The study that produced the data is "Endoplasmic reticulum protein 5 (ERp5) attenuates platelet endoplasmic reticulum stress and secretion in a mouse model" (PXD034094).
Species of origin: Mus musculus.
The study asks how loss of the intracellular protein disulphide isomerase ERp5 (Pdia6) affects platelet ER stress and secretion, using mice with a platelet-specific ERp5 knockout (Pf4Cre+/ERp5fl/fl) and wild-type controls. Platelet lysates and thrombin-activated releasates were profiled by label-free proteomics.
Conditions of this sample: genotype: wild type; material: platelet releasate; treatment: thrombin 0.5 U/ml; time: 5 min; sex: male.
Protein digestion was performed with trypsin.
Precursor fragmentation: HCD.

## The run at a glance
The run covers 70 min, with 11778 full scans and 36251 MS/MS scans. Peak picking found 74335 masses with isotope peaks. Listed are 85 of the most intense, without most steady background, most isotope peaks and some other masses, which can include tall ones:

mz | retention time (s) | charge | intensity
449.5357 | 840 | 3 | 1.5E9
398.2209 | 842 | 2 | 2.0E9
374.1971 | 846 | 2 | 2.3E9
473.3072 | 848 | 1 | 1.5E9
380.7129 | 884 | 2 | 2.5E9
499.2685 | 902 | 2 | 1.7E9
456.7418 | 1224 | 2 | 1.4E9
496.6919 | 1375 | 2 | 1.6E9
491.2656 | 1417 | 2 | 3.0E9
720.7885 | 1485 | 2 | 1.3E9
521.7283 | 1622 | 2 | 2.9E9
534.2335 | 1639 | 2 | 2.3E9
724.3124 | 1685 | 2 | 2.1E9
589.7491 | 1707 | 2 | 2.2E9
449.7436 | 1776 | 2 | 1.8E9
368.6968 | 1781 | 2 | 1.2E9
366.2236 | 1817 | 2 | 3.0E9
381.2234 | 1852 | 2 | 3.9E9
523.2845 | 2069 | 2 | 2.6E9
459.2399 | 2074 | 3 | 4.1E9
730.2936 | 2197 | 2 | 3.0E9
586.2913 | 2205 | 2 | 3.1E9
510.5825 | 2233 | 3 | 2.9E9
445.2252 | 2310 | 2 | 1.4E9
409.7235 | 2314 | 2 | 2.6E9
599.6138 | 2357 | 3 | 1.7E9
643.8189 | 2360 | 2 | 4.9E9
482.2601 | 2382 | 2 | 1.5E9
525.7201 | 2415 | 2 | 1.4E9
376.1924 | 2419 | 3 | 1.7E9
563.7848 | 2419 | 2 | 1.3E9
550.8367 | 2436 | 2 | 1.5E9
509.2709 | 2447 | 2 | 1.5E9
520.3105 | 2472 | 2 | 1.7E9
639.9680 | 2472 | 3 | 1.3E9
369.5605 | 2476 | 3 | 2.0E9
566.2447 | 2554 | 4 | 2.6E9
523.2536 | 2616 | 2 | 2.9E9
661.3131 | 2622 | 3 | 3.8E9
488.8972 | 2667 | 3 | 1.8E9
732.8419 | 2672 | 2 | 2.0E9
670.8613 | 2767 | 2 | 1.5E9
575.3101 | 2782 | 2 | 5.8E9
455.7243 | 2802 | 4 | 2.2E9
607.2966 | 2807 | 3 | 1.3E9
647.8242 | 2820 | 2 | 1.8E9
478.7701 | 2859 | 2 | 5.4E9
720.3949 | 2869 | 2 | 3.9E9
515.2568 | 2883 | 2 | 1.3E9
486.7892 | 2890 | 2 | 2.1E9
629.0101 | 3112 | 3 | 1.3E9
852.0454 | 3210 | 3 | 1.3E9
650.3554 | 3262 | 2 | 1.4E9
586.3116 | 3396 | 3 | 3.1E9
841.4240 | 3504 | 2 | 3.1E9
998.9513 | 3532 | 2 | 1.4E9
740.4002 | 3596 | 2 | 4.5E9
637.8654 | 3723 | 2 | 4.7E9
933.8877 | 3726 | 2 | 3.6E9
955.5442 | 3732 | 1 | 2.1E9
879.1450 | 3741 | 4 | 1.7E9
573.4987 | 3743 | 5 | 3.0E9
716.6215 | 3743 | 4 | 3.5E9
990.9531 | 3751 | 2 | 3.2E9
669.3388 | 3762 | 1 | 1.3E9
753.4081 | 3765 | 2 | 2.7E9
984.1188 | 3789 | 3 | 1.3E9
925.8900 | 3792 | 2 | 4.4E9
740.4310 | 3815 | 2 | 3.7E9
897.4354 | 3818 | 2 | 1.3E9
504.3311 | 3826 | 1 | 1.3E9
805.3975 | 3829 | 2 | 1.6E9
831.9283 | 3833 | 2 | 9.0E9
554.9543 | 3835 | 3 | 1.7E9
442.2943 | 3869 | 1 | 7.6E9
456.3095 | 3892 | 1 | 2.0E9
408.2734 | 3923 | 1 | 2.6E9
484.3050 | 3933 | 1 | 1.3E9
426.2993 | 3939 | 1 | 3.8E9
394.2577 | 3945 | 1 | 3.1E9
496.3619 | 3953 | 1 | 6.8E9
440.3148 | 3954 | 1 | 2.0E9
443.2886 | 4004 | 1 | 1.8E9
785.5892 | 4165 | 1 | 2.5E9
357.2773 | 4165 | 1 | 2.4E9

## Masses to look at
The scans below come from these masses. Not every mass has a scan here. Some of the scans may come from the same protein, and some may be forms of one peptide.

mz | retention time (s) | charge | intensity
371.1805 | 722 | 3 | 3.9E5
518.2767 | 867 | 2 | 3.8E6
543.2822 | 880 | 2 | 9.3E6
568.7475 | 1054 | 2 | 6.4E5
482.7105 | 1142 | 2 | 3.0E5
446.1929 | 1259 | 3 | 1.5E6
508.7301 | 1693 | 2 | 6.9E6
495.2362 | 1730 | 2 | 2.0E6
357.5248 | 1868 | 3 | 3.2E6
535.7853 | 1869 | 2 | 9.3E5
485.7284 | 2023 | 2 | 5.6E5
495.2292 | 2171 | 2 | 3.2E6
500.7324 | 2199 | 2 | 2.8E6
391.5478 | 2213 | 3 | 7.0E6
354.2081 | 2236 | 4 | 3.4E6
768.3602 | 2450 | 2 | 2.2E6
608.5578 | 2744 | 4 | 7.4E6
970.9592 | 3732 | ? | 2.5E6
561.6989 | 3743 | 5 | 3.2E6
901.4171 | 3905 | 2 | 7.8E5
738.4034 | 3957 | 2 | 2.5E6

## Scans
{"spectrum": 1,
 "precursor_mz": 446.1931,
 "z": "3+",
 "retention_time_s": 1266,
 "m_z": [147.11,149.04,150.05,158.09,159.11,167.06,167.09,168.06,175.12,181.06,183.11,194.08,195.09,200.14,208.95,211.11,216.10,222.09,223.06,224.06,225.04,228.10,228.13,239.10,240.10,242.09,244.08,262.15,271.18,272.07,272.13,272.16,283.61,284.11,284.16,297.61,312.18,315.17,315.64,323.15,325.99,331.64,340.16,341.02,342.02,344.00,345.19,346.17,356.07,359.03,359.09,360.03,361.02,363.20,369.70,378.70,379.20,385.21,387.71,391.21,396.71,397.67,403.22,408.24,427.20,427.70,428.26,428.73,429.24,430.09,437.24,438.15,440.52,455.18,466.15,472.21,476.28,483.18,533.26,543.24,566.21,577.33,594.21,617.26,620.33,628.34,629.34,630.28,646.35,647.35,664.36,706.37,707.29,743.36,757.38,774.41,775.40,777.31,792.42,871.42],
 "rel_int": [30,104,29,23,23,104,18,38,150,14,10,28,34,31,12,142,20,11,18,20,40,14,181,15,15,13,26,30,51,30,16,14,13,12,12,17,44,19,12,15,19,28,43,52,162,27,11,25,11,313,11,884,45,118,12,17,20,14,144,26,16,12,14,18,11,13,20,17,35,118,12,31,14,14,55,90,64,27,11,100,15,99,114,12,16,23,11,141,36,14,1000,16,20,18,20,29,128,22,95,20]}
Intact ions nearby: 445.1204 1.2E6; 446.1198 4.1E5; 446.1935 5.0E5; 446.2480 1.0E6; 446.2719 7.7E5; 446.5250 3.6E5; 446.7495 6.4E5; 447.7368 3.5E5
Leading candidate: [Gln->pyro-Glu]-QC[Carbamidomethyl]GHQISAC[Carbamidomethyl]HR
Posterior probability: 99%
Alternative assignments: n/a
Identified fragments:
y1-NH3 158.09
y1 175.12
a2 244.08
b2 272.07
y4^2 272.13
b5^2 297.61
y2 312.18
y5^2 315.64
b7^2 397.67
y7-H2O^2 427.20
y7-NH3^2 427.70
a4 438.15
precursor-NH3^3 440.52
y3-NH3 455.18
b4 466.15
y3 472.21
y9^2 533.26
y4 543.24
a5 566.21
b5 594.21
y5 630.28
b6 707.29
y6 743.36
b7-NH3 777.31
y7 871.42
Likely interfering peptide: VQSTITSR/2 at m/z 446.25, with b2 228.13, y2 262.15, b3 315.17, y3 363.20, y4 476.28, y5 577.33, y6 664.36, y7 792.42

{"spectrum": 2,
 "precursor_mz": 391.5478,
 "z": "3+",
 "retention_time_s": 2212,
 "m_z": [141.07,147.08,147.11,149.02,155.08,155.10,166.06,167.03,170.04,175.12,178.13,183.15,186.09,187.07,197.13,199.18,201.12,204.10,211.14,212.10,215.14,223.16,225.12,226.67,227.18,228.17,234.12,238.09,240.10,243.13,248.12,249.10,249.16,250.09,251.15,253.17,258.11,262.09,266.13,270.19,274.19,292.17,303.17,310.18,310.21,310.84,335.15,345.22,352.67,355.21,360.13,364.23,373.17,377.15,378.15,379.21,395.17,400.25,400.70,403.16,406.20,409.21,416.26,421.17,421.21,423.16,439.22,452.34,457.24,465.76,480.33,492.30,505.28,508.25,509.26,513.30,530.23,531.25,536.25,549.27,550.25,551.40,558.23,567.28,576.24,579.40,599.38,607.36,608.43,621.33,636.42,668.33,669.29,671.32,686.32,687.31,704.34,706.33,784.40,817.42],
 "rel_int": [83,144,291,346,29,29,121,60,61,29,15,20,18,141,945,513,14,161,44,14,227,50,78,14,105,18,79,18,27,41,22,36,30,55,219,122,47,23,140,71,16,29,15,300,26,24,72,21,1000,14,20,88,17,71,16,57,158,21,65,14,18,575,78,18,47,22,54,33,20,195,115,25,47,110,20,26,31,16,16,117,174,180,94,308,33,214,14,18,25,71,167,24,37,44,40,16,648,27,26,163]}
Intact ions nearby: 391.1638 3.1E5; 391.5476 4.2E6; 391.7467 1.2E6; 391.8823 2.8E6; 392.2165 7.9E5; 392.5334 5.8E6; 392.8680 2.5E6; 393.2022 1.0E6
Leading candidate: ELIIHQEYK
Posterior probability: 99%
Alternative assignments: n/a
Identified fragments:
y2-NH3^2 147.08
y1 147.11
LI-CO internal 199.18
a2 215.14
IH-CO internal 223.16
b2-H2O 225.12
LI internal 227.18
QE-H2O internal 240.10
b2 243.13
IH internal 251.15
QE internal 258.11
HQ internal 266.13
y2-H2O 292.17
y2 310.18
y7^3 310.84
y5^2 352.67
IIH internal 364.23
HQE-H2O internal 377.15
IHQ internal 379.21
HQE internal 395.17
y6-NH3^2 400.70
y6^2 409.21
y3-H2O 421.21
y3 439.22
y7-NH3^2 457.24
y7^2 465.76
IIHQ internal 492.30
IHQE internal 508.25
y4-H2O 549.27
y4-NH3 550.25
HQEY internal 558.23
y4 567.28
y5-H2O 686.32
y5-NH3 687.31
y5 704.34
y6 817.42
Likely interfering peptide: IRPLVGQ/2 at m/z 391.75, with y2 204.10, b2 270.19, y3 303.17, b4 480.33, y5 513.30, b5 579.40, b6 636.42

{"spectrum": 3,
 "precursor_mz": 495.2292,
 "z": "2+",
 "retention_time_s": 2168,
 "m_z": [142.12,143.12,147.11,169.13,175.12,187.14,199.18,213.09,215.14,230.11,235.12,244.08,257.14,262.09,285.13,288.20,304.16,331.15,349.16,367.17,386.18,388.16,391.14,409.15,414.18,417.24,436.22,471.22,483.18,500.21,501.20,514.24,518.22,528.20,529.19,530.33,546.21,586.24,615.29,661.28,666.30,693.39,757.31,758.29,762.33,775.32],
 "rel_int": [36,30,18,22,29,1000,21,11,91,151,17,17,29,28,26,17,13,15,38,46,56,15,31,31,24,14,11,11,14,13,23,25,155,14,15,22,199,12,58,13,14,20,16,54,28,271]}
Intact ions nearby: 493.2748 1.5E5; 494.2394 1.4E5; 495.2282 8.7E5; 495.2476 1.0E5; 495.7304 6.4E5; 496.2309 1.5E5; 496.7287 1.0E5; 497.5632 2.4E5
Leading candidate: TIC[Carbamidomethyl]TFHPN
Posterior probability: 99%
Alternative assignments: n/a
Identified fragments:
a2 187.14
y2-NH3 213.09
b2 215.14
y2 230.11
HP internal 235.12
C[Carbamidomethyl]T-H2O internal 244.08
FH-CO internal 257.14
C[Carbamidomethyl]T internal 262.09
FH internal 285.13
y3-H2O 349.16
y3 367.17
TFH internal 386.18
y6^2 388.16
C[Carbamidomethyl]TF-H2O internal 391.14
C[Carbamidomethyl]TF internal 409.15
y4 514.24
C[Carbamidomethyl]TFH internal 546.21
y5 615.29
y6-H2O 757.31
y6-NH3 758.29
y6 775.32

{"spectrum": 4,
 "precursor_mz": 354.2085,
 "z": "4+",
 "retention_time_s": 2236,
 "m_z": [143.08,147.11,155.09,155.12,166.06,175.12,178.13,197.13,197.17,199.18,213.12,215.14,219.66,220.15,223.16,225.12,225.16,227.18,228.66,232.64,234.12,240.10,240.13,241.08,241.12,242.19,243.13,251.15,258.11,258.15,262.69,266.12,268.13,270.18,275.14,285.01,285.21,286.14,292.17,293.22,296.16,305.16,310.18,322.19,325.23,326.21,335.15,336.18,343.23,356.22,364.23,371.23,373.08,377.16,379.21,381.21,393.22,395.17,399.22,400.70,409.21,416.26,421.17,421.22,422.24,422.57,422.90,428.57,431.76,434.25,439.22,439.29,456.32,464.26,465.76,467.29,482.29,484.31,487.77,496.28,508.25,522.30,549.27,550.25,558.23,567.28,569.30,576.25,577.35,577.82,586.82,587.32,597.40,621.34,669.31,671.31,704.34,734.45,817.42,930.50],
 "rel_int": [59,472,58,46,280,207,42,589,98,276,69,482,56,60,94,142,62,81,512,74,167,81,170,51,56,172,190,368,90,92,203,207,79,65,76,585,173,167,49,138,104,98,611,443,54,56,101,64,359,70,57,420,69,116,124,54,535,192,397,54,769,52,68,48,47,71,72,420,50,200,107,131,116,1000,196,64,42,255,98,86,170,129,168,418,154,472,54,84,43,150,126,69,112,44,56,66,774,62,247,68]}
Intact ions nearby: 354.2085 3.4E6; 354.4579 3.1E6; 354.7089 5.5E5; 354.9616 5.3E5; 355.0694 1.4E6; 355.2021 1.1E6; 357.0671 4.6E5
Relative to scan 2, the neutral mass is about 241.18 Da heavier. The peaks in common include that scan's y1, y2, y3, y4, y5, y6, y6^2 and y7^2. Shifted by that mass: that scan's b2 to 484.31 (b4 here).
Leading candidate: IKELIIHQEYK
Posterior probability: 99%
Alternative assignments: n/a
Identified fragments:
y1 147.11
b2-NH3 225.16
b2 242.19
y4-H2O^2 275.14
y2-H2O 292.17
y2 310.18
a3 343.23
ELI internal 356.22
IIH internal 364.23
b3 371.23
HQE-H2O internal 377.16
IHQ internal 379.21
HQE internal 395.17
y6-NH3^2 400.70
y6^2 409.21
y10^3 434.25
y3 439.22
a4 456.32
y7^2 465.76
b4-NH3 467.29
b4 484.31
IHQE internal 508.25
y8^2 522.30
y4-H2O 549.27
y4-NH3 550.25
HQEY internal 558.23
y4 567.28
y9-H2O^2 577.82
y9^2 586.82
b5 597.40
y5 704.34
y6 817.42
y7 930.50

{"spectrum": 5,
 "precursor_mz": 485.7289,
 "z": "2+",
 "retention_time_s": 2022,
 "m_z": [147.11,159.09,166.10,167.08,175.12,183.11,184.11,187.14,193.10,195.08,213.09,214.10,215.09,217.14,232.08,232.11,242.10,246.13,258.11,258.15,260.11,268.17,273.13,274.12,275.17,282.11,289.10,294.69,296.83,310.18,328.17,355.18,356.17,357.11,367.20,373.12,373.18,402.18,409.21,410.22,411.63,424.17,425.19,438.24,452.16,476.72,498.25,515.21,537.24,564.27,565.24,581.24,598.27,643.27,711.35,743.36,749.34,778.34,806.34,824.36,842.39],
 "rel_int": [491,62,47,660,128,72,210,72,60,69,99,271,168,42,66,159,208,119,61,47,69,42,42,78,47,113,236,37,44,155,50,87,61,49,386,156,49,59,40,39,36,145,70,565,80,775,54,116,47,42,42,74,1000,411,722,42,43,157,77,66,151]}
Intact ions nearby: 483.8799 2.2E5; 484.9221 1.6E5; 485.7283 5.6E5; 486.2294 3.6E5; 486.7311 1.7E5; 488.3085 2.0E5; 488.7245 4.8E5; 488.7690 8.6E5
Leading candidate: QMIC[Carbamidomethyl]AGYK
Posterior probability: 99%
Alternative assignments: n/a
Identified fragments:
y1 147.11
C[Carbamidomethyl]A internal 232.08
a2 232.11
b2-H2O 242.10
IC[Carbamidomethyl]-CO internal 246.13
b2 260.11
IC[Carbamidomethyl] internal 274.12
C[Carbamidomethyl]AG internal 289.10
y2 310.18
b3-H2O 355.18
y6^2 356.17
y3 367.20
b3 373.18
IC[Carbamidomethyl]AG internal 402.18
y4 438.24
C[Carbamidomethyl]AGY internal 452.16
precursor-H2O^2 476.72
b4-H2O 515.21
y5-NH3 581.24
y5 598.27
b6-H2O 643.27
y6 711.35
b7-H2O 806.34
b7 824.36
y7 842.39

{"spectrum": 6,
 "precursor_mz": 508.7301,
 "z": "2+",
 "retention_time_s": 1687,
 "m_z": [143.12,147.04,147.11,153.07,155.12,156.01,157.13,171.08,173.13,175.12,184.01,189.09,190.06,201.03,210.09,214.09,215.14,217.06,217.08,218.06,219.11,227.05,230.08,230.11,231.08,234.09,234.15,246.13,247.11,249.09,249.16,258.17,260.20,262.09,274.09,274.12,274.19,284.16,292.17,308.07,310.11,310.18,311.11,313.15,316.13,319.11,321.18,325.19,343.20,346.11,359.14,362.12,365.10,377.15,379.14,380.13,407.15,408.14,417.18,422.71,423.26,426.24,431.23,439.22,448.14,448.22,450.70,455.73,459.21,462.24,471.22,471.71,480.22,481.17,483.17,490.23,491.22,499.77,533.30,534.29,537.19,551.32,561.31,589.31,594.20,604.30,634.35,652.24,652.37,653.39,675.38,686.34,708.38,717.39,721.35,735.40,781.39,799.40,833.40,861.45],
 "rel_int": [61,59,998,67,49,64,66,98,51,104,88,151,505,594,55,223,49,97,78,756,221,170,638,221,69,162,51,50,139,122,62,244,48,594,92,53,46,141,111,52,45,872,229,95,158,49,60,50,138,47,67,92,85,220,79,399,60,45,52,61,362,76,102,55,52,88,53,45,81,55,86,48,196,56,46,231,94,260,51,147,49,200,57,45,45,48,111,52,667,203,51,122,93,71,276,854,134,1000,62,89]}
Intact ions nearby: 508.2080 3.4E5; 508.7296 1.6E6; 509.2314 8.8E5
Leading candidate: GC[Carbamidomethyl]M[Oxidation]TQLYK
Posterior probability: 99%
Alternative assignments: n/a
Identified fragments:
y1 147.11
a2 190.06
b2 218.06
y2-H2O 292.17
y2 310.18
TQL-H2O internal 325.19
TQL internal 343.20
M[Oxidation]TQ-H2O internal 359.14
b3 365.10
M[Oxidation]TQ internal 377.15
y3 423.26
b4-H2O 448.14
y7-CH4SO^2 448.22
y7-H2O^2 471.22
y7-NH3^2 471.71
y7^2 480.22
y4-NH3 534.29
y4 551.32
b5 594.20
y5-H2O 634.35
y5 652.37
y6-CH4SO 735.40
y6-H2O 781.39
y6 799.40

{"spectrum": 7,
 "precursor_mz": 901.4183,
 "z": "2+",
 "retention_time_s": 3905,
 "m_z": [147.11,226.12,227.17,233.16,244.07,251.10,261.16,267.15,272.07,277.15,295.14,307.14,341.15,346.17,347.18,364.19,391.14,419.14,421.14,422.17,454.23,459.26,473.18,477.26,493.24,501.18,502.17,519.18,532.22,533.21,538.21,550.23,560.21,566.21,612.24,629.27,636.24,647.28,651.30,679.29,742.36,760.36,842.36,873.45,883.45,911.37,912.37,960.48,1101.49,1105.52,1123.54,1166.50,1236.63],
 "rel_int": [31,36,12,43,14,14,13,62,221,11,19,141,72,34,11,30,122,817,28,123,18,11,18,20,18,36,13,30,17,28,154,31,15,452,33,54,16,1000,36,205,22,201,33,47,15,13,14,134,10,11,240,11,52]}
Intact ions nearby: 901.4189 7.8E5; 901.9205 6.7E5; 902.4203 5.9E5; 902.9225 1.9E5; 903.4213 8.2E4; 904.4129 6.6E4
Leading candidate: C[Carbamidomethyl]Q[Ammonia-loss]FFIYSLLPQDC[Carbamidomethyl]K
Posterior probability: 75%
Alternative assignments: n/a
Identified fragments:
y1 147.11
PQ internal 226.12
LL internal 227.17
FI-CO internal 233.16
a2 244.07
YS internal 251.10
FI internal 261.16
FF-CO internal 267.15
b2 272.07
IY internal 277.15
FF internal 295.14
y2 307.14
PQD internal 341.15
a3 391.14
b3 419.14
y3 422.17
LPQD internal 454.23
PQDC[Carbamidomethyl] internal 501.18
y4-H2O 532.22
y4-NH3 533.21
a4 538.21
y4 550.23
b4 566.21
y5-H2O 629.27
y5 647.28
a5 651.30
b5 679.29
y6-H2O 742.36
y6 760.36
b6 842.36
y7 873.45
b7-H2O 911.37
b7-H2O iso1 912.37
y8 960.48
y9-H2O 1105.52
y9 1123.54
y10 1236.63

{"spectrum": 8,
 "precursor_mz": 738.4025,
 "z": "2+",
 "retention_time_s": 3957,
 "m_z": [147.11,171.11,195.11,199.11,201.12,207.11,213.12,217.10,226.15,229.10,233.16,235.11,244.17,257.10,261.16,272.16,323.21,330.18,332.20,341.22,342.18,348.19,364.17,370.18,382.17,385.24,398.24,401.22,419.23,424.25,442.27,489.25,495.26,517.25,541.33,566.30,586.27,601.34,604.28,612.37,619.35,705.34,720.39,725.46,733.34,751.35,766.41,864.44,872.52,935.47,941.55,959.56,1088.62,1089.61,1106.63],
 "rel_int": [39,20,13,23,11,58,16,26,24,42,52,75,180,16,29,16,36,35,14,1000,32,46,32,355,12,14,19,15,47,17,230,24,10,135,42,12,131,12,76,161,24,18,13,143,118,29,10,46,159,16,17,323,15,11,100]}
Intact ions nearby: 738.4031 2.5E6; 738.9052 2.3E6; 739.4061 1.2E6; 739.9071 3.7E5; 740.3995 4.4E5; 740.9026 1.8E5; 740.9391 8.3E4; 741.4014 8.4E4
Leading candidate: C[Pyro-carbamidomethyl]LLFSFLAVTPPK
Posterior probability: 75%
Alternative assignments: n/a
Identified fragments:
y1 147.11
AV internal 171.11
PP internal 195.11
TP internal 199.11
VT internal 201.12
FS-CO internal 207.11
FS-H2O internal 217.10
y2-H2O 226.15
a2 229.10
LF-CO internal 233.16
FS internal 235.11
y2 244.17
b2 257.10
LF internal 261.16
AVT internal 272.16
y3-H2O 323.21
LFS-H2O internal 330.18
FLA internal 332.20
y3 341.22
a3 342.18
LFS internal 348.19
FSF-H2O internal 364.17
b3 370.18
FSF internal 382.17
LAVT internal 385.24
SFLA internal 419.23
y4-H2O 424.25
y4 442.27
a4 489.25
LFSF internal 495.26
b4 517.25
y5 541.33
b5-H2O 586.27
b5 604.28
y6 612.37
y7 725.46
b6-H2O 733.34
b6 751.35
b7 864.44
y8 872.52
b8 935.47
y9-H2O 941.55
y9 959.56
y10-H2O 1088.62
y10-NH3 1089.61
y10 1106.63

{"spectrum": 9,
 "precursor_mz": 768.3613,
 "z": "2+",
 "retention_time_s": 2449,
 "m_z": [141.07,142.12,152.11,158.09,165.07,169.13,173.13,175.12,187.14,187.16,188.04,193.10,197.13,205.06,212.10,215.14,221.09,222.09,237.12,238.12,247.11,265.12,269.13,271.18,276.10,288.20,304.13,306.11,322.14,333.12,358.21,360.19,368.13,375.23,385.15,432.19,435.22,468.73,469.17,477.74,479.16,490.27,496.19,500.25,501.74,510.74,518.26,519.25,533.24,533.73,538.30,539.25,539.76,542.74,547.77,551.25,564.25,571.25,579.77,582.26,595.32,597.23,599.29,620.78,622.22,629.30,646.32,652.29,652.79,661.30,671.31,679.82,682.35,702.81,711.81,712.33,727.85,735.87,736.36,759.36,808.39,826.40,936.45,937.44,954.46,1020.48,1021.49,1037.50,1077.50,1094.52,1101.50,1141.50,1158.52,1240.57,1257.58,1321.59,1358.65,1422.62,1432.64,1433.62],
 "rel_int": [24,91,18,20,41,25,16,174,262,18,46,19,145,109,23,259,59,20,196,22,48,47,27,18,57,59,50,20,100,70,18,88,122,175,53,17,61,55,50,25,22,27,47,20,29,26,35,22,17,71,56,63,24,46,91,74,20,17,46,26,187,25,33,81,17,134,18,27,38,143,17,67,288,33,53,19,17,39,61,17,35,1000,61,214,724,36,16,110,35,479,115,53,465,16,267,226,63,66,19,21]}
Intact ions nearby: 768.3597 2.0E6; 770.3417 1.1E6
Leading candidate: ITYGM[Oxidation]QGSSGYSLR
Posterior probability: 99%
Alternative assignments: n/a
Identified fragments:
y1-NH3 158.09
y1 175.12
a2 187.14
YG-CO internal 193.10
b2-H2O 197.13
GM[Oxidation] internal 205.06
b2 215.14
YG internal 221.09
TY-CO internal 237.12
TY-H2O internal 247.11
TY internal 265.12
y2-NH3 271.18
M[Oxidation]Q internal 276.10
y2 288.20
TYG-H2O internal 304.13
TYG internal 322.14
GM[Oxidation]Q internal 333.12
y3-NH3 358.21
b3-H2O 360.19
YGM[Oxidation] internal 368.13
y3 375.23
b4 435.22
y9-H2O^2 468.73
y9^2 477.74
YGM[Oxidation]Q internal 496.19
b5-CH4SO 518.26
y10-CH4SO^2 519.25
y4 538.30
y10-NH3^2 542.74
y11-CH4SO^2 547.77
y10^2 551.25
b5-H2O 564.25
y11-NH3^2 571.25
y11^2 579.77
b5 582.26
y5 595.32
y12-CH4SO^2 629.30
b6-CH4SO 646.32
y12-H2O^2 652.29
y12-NH3^2 652.79
y12^2 661.30
y13-CH4SO^2 679.82
y6 682.35
y13-H2O^2 702.81
y13^2 711.81
precursor-CH4SO^2 736.36
precursor-H2O^2 759.36
y8-H2O 808.39
y8 826.40
y9-H2O 936.45
y9-NH3 937.44
y9 954.46
y10-CH4SO 1037.50
y11-CH4SO 1094.52
y10 1101.50
y11-NH3 1141.50
y11 1158.52
y12-CH4SO 1257.58
y12 1321.59
y13 1422.62

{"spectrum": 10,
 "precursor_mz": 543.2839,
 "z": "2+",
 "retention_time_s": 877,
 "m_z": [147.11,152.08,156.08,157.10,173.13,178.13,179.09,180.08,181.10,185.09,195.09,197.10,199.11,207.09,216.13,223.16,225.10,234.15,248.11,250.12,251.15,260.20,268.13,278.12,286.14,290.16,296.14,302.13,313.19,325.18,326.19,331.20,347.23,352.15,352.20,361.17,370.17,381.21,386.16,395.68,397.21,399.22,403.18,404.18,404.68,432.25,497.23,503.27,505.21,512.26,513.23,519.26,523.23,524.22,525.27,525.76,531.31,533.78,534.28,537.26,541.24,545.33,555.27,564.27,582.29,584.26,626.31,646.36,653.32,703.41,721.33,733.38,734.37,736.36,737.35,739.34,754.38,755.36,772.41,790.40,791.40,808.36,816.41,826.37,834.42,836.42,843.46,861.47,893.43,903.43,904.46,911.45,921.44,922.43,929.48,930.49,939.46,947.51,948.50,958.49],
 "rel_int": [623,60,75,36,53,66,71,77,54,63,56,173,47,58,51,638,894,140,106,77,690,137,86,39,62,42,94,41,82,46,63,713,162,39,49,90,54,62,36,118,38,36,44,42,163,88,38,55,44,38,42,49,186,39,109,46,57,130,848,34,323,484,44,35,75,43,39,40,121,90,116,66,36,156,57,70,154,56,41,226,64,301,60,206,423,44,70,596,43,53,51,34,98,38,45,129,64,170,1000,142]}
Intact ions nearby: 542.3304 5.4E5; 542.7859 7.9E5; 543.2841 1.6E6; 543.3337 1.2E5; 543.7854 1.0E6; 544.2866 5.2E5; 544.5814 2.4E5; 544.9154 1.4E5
Leading candidate: HSASGTPTSIK
Posterior probability: 99%
Alternative assignments: n/a
Identified fragments:
y1 147.11
TP-H2O internal 181.10
a2 197.10
TP internal 199.11
b2-H2O 207.09
b2 225.10
y2 260.20
PTS-H2O internal 268.13
b3-H2O 278.12
PTS internal 286.14
b3 296.14
y3 347.23
b8-H2O^2 361.17
b8^2 370.17
PTSI internal 399.22
b9-H2O^2 404.68
b6-H2O 523.23
precursor-H2O^2 534.28
b6 541.24
y5 545.33
b8-H2O 721.33
b8 739.34
b9-H2O 808.36
b9 826.37
y9-H2O 843.46
y9 861.47
a10 911.45
b10-H2O 921.44
y10-H2O 930.49
b10 939.46
y10 948.50
Likely interfering peptide: HLTTEATPSK/2 at m/z 542.79, with y2 234.15, b2 251.15, y3 331.20, b3 352.20, y4 432.25, b5 582.29, b6 653.32, b7 754.38, y8 834.42, y9 947.51

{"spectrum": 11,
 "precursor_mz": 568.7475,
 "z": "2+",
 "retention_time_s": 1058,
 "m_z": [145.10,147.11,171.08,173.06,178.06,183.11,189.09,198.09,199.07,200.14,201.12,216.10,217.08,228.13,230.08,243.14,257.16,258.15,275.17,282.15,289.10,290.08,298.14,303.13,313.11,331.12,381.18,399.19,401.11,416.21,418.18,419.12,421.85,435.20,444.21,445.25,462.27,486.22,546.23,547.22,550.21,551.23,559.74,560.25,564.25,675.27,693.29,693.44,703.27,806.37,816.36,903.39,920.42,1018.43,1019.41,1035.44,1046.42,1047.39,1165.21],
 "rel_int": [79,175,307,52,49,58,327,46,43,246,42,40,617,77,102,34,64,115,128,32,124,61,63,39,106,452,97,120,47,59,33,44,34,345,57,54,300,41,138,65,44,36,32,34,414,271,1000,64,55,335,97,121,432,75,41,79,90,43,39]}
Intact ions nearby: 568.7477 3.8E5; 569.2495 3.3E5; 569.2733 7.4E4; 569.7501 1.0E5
Leading candidate: TDNIEEC[Carbamidomethyl]QK
Posterior probability: 99%
Alternative assignments: n/a
Identified fragments:
y1 147.11
a2 189.09
b2-H2O 199.07
NI-CO internal 200.14
b2 217.08
NI internal 228.13
DN internal 230.08
y2-H2O 257.16
y2-NH3 258.15
y2 275.17
C[Carbamidomethyl]Q internal 289.10
EC[Carbamidomethyl] internal 290.08
a3 303.13
b3-H2O 313.11
b3 331.12
a4 416.21
y3-NH3 418.18
y3 435.20
b4 444.21
NIEE internal 486.22
y4-H2O 546.23
y4-NH3 547.22
precursor-H2O^2 559.74
y4 564.25
y5-H2O 675.27
y5 693.29
y6 806.37
y7-NH3 903.39
y7 920.42
y8 1035.44

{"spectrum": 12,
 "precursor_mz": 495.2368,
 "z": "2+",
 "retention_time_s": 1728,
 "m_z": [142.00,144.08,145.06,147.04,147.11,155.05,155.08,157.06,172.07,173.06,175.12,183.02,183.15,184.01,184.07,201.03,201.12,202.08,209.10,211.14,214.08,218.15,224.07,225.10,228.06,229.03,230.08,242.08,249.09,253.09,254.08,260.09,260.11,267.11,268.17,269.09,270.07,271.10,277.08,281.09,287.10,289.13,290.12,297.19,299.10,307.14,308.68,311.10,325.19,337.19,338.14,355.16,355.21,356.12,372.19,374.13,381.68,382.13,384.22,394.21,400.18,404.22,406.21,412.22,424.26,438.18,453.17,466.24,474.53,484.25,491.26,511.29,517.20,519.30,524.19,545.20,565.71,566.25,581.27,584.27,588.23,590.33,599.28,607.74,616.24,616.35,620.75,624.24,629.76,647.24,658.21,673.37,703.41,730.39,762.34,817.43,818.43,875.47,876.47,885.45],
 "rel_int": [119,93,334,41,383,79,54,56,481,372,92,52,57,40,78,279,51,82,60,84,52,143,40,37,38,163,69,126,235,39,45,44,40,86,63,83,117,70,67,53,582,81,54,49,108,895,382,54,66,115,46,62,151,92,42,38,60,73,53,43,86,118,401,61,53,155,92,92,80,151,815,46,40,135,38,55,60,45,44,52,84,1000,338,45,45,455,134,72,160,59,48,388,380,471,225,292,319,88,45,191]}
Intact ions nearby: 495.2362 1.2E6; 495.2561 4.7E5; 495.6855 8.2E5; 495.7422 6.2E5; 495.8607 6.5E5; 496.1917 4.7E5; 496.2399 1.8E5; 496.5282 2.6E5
Leading candidate: GDSGGPLVC[Carbamidomethyl]K
Posterior probability: 90%
Alternative assignments: n/a
Identified fragments:
a2 145.06
y1 147.11
b2-H2O 155.05
b2 173.06
SGG-H2O internal 184.07
SGG internal 202.08
b3-H2O 242.08
b3 260.09
GPL internal 268.17
y2-H2O 289.13
y2-NH3 290.12
b4-H2O 299.10
y2 307.14
y5^2 308.68
GGPL internal 325.19
y6^2 337.19
b5-H2O 356.12
b5 374.13
y3 406.21
b6-H2O 453.17
y4 519.30
b7-H2O 566.25
b7 584.27
y5 616.35
y6 673.37
y7 730.39
y8 817.43
Likely interfering peptide: NGDIVSSAAR/2 at m/z 495.26, with b2 172.07, y1 175.12, b3 287.10, y4 404.22, y5 491.26, y6 590.33, y7 703.41, y8 818.43

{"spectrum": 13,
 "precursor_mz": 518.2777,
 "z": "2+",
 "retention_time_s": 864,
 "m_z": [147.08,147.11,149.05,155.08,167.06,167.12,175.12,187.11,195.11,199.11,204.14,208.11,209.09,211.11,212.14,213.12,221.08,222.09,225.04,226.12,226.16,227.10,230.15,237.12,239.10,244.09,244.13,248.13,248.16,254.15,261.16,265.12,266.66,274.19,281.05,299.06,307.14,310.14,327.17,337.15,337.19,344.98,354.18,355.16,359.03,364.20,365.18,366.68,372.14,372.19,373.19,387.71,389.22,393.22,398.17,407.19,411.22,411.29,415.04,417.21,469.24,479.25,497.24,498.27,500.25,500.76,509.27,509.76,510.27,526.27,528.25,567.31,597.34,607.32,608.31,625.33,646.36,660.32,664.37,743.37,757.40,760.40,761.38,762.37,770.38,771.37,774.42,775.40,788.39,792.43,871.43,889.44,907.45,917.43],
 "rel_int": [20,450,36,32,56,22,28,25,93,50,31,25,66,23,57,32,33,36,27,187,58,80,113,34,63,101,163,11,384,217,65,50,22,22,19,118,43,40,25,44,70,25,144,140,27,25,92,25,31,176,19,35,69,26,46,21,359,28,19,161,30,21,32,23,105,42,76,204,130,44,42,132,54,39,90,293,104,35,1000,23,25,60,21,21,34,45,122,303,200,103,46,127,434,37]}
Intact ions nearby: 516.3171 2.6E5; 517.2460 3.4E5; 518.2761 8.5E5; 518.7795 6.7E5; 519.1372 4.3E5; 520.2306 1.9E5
Leading candidate: KDQPGVYTK
Posterior probability: 99%
Alternative assignments: n/a
Identified fragments:
y1 147.11
PG internal 155.08
b2-H2O 226.12
b2-NH3 227.10
y2-H2O 230.15
YT-CO internal 237.12
DQ internal 244.09
b2 244.13
y2 248.16
PGV internal 254.15
YT internal 265.12
b3-H2O 354.18
b3-NH3 355.16
b3 372.19
y7-H2O^2 387.71
y3-H2O 393.22
DQPG internal 398.17
y3 411.22
PGVY internal 417.21
b4 469.24
a5 498.27
precursor-H2O^2 509.27
precursor-NH3^2 509.76
b5 526.27
y5 567.31
a6 597.34
b6-H2O 607.32
b6-NH3 608.31
b6 625.33
y6-H2O 646.36
y6 664.37
a7 760.40
b7-H2O 770.38
b7-NH3 771.37
y7-H2O 774.42
y7-NH3 775.40
b7 788.39
y7 792.43
b8-H2O 871.43
b8 889.44
y8 907.45

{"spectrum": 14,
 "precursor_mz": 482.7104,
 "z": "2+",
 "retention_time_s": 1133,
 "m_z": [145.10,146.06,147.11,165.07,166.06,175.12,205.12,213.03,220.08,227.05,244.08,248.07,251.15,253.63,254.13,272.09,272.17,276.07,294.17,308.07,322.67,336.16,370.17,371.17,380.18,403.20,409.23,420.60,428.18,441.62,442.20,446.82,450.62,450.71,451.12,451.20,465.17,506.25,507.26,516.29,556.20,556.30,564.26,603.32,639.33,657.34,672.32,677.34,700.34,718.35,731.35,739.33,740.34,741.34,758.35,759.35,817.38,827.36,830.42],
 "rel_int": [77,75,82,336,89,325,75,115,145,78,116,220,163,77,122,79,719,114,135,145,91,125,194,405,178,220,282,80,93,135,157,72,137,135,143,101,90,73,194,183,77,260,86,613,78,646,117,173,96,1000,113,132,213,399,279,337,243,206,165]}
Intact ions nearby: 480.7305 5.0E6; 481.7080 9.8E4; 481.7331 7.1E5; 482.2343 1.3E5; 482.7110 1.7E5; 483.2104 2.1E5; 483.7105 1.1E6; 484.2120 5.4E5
Leading candidate: M[Oxidation]C[Carbamidomethyl]TFHPR
Posterior probability: 99%
Alternative assignments: n/a
Identified fragments:
y1 175.12
b2-CH4SO 244.08
y2 272.17
b2 308.07
y3 409.23
precursor-CH4SO^2 450.71
b4 556.20
y4 556.30
y5-H2O 639.33
y5 657.34
y6 817.38
Likely interfering peptide: SC[Carbamidomethyl]DSLNNR/2 at m/z 483.21, with b2 248.07, y3 403.20, y4 516.29, y5 603.32, y6 718.35

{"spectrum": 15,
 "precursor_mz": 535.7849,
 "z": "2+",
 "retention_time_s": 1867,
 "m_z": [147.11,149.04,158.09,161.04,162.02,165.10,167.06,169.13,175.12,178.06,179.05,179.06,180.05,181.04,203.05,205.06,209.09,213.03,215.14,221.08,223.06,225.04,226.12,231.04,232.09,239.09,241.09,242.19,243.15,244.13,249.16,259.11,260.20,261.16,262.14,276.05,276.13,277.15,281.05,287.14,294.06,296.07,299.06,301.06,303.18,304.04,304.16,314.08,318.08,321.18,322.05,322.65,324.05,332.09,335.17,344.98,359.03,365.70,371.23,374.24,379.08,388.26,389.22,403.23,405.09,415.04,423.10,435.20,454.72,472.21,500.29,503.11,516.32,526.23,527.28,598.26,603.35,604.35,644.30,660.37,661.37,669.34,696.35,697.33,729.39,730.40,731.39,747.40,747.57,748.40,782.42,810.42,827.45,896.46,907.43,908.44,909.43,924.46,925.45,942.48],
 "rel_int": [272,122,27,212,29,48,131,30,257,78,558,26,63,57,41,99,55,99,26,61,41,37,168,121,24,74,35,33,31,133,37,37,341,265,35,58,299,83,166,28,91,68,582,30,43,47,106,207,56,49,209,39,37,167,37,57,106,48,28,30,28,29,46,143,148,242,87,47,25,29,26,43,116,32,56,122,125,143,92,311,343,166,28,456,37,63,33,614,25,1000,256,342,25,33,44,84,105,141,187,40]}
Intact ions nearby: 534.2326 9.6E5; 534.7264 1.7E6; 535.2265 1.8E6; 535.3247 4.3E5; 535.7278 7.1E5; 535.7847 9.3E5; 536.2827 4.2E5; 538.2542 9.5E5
Leading candidate: YRDYVINK
Posterior probability: 98%
Alternative assignments: n/a
Identified fragments:
y1 147.11
y2-H2O 243.15
y2-NH3 244.13
y2 261.16
y3 374.24
b3 435.20
precursor-NH3^2 527.28
b4 598.26
a5 669.34
b5 697.33
a6 782.42
b6 810.42
a7 896.46
b7-NH3 907.43
b7 924.46
Likely interfering peptide: C[Carbamidomethyl]C[Carbamidomethyl]SGSLVER/2 at m/z 534.23, with y1 175.12, y2 304.16, y3 403.23, y4 516.32, y5 603.35, y6 660.37, y7 747.40

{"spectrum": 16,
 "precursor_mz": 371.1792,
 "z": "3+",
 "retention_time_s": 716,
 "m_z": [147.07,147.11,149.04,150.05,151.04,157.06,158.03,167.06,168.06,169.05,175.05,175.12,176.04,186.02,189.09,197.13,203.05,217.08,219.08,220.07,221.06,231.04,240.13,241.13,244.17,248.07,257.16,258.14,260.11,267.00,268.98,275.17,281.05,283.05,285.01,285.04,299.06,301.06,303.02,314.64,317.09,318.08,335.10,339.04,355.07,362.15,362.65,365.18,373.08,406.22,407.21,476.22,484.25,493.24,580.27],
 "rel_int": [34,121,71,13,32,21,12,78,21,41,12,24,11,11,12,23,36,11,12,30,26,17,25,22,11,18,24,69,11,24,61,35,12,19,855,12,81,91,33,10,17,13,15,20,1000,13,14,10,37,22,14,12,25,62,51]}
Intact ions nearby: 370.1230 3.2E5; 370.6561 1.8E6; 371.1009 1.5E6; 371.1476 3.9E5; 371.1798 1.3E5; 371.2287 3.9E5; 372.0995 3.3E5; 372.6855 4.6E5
Leading candidate: no reliable match

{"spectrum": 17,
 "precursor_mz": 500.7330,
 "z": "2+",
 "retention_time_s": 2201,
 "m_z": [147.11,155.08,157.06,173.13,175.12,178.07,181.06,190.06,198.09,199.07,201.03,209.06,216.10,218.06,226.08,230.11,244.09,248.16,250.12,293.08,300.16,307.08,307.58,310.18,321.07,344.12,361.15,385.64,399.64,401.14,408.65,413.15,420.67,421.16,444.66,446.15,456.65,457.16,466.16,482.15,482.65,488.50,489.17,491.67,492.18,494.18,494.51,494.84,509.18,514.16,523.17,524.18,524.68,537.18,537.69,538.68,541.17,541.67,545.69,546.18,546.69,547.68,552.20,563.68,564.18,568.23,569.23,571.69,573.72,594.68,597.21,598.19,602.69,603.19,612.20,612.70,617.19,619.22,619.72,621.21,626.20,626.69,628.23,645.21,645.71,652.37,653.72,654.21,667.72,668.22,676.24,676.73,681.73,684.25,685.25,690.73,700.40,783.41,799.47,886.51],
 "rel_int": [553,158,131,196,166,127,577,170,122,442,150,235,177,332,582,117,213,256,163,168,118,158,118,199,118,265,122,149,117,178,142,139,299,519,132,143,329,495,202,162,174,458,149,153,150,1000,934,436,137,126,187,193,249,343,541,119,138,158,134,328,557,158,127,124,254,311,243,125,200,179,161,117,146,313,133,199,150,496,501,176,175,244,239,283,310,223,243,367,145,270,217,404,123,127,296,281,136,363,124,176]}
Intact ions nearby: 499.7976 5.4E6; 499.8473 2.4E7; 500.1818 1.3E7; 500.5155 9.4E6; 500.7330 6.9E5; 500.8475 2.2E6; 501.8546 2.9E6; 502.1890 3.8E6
Leading candidate: GC[Carbamidomethyl]MTQLYK
Posterior probability: 30%
Alternative assignments: n/a
Identified fragments:
y1 147.11
a2 190.06
b2 218.06
y2 310.18
y5 652.37
y6 783.41

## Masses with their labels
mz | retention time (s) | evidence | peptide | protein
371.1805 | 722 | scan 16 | unlabelled | -
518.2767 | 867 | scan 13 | KDQPGVYTK | Klkb1
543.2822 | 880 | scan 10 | HSASGTPTSIK | Klkb1
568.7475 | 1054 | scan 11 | TDNIEEC[Carbamidomethyl]QK | Klkb1
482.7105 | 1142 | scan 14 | M[Oxidation]C[Carbamidomethyl]TFHPR | Klkb1
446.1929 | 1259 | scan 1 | [Gln->pyro-Glu]-QC[Carbamidomethyl]GHQISAC[Carbamidomethyl]HR | Klkb1
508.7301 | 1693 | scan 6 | GC[Carbamidomethyl]M[Oxidation]TQLYK | Klkb1
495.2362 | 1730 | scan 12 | GDSGGPLVC[Carbamidomethyl]K | Klkb1 (or a close relative)
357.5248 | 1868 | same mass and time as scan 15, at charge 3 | YRDYVINK | Klkb1
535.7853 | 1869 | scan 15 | YRDYVINK | Klkb1
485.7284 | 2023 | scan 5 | QMIC[Carbamidomethyl]AGYK | Klkb1
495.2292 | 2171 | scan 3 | TIC[Carbamidomethyl]TFHPN | Klkb1
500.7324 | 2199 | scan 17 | GC[Carbamidomethyl]MTQLYK (only a guess) | Klkb1, if the peptide is right
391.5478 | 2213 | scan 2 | ELIIHQEYK | Klkb1
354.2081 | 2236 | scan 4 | IKELIIHQEYK | Klkb1
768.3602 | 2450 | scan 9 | ITYGM[Oxidation]QGSSGYSLR | Klkb1
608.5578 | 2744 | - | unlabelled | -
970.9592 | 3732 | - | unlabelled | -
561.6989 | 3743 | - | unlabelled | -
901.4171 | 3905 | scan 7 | C[Carbamidomethyl]Q[Ammonia-loss]FFIYSLLPQDC[Carbamidomethyl]K (uncertain) | Klkb1, if the peptide is right
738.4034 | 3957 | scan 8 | C[Pyro-carbamidomethyl]LLFSFLAVTPPK (uncertain) | Klkb1, if the peptide is right

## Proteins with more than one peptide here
- Scans 1, 2, 3, 4, 5, 6, 9, 10, 11, 12, 13, 14 and 15: 13 peptides of Plasma kallikrein (Klkb1, P26262). These scans cover residues 20-27, 50-56, 103-113, 131-139, 170-180, 229-236, 360-373, 466-476, 552-567, 576-585 and 605-613 of its 638 residues. 1 of the peptides could also come from a close relative. Scans 7, 8 and 17 may belong here too.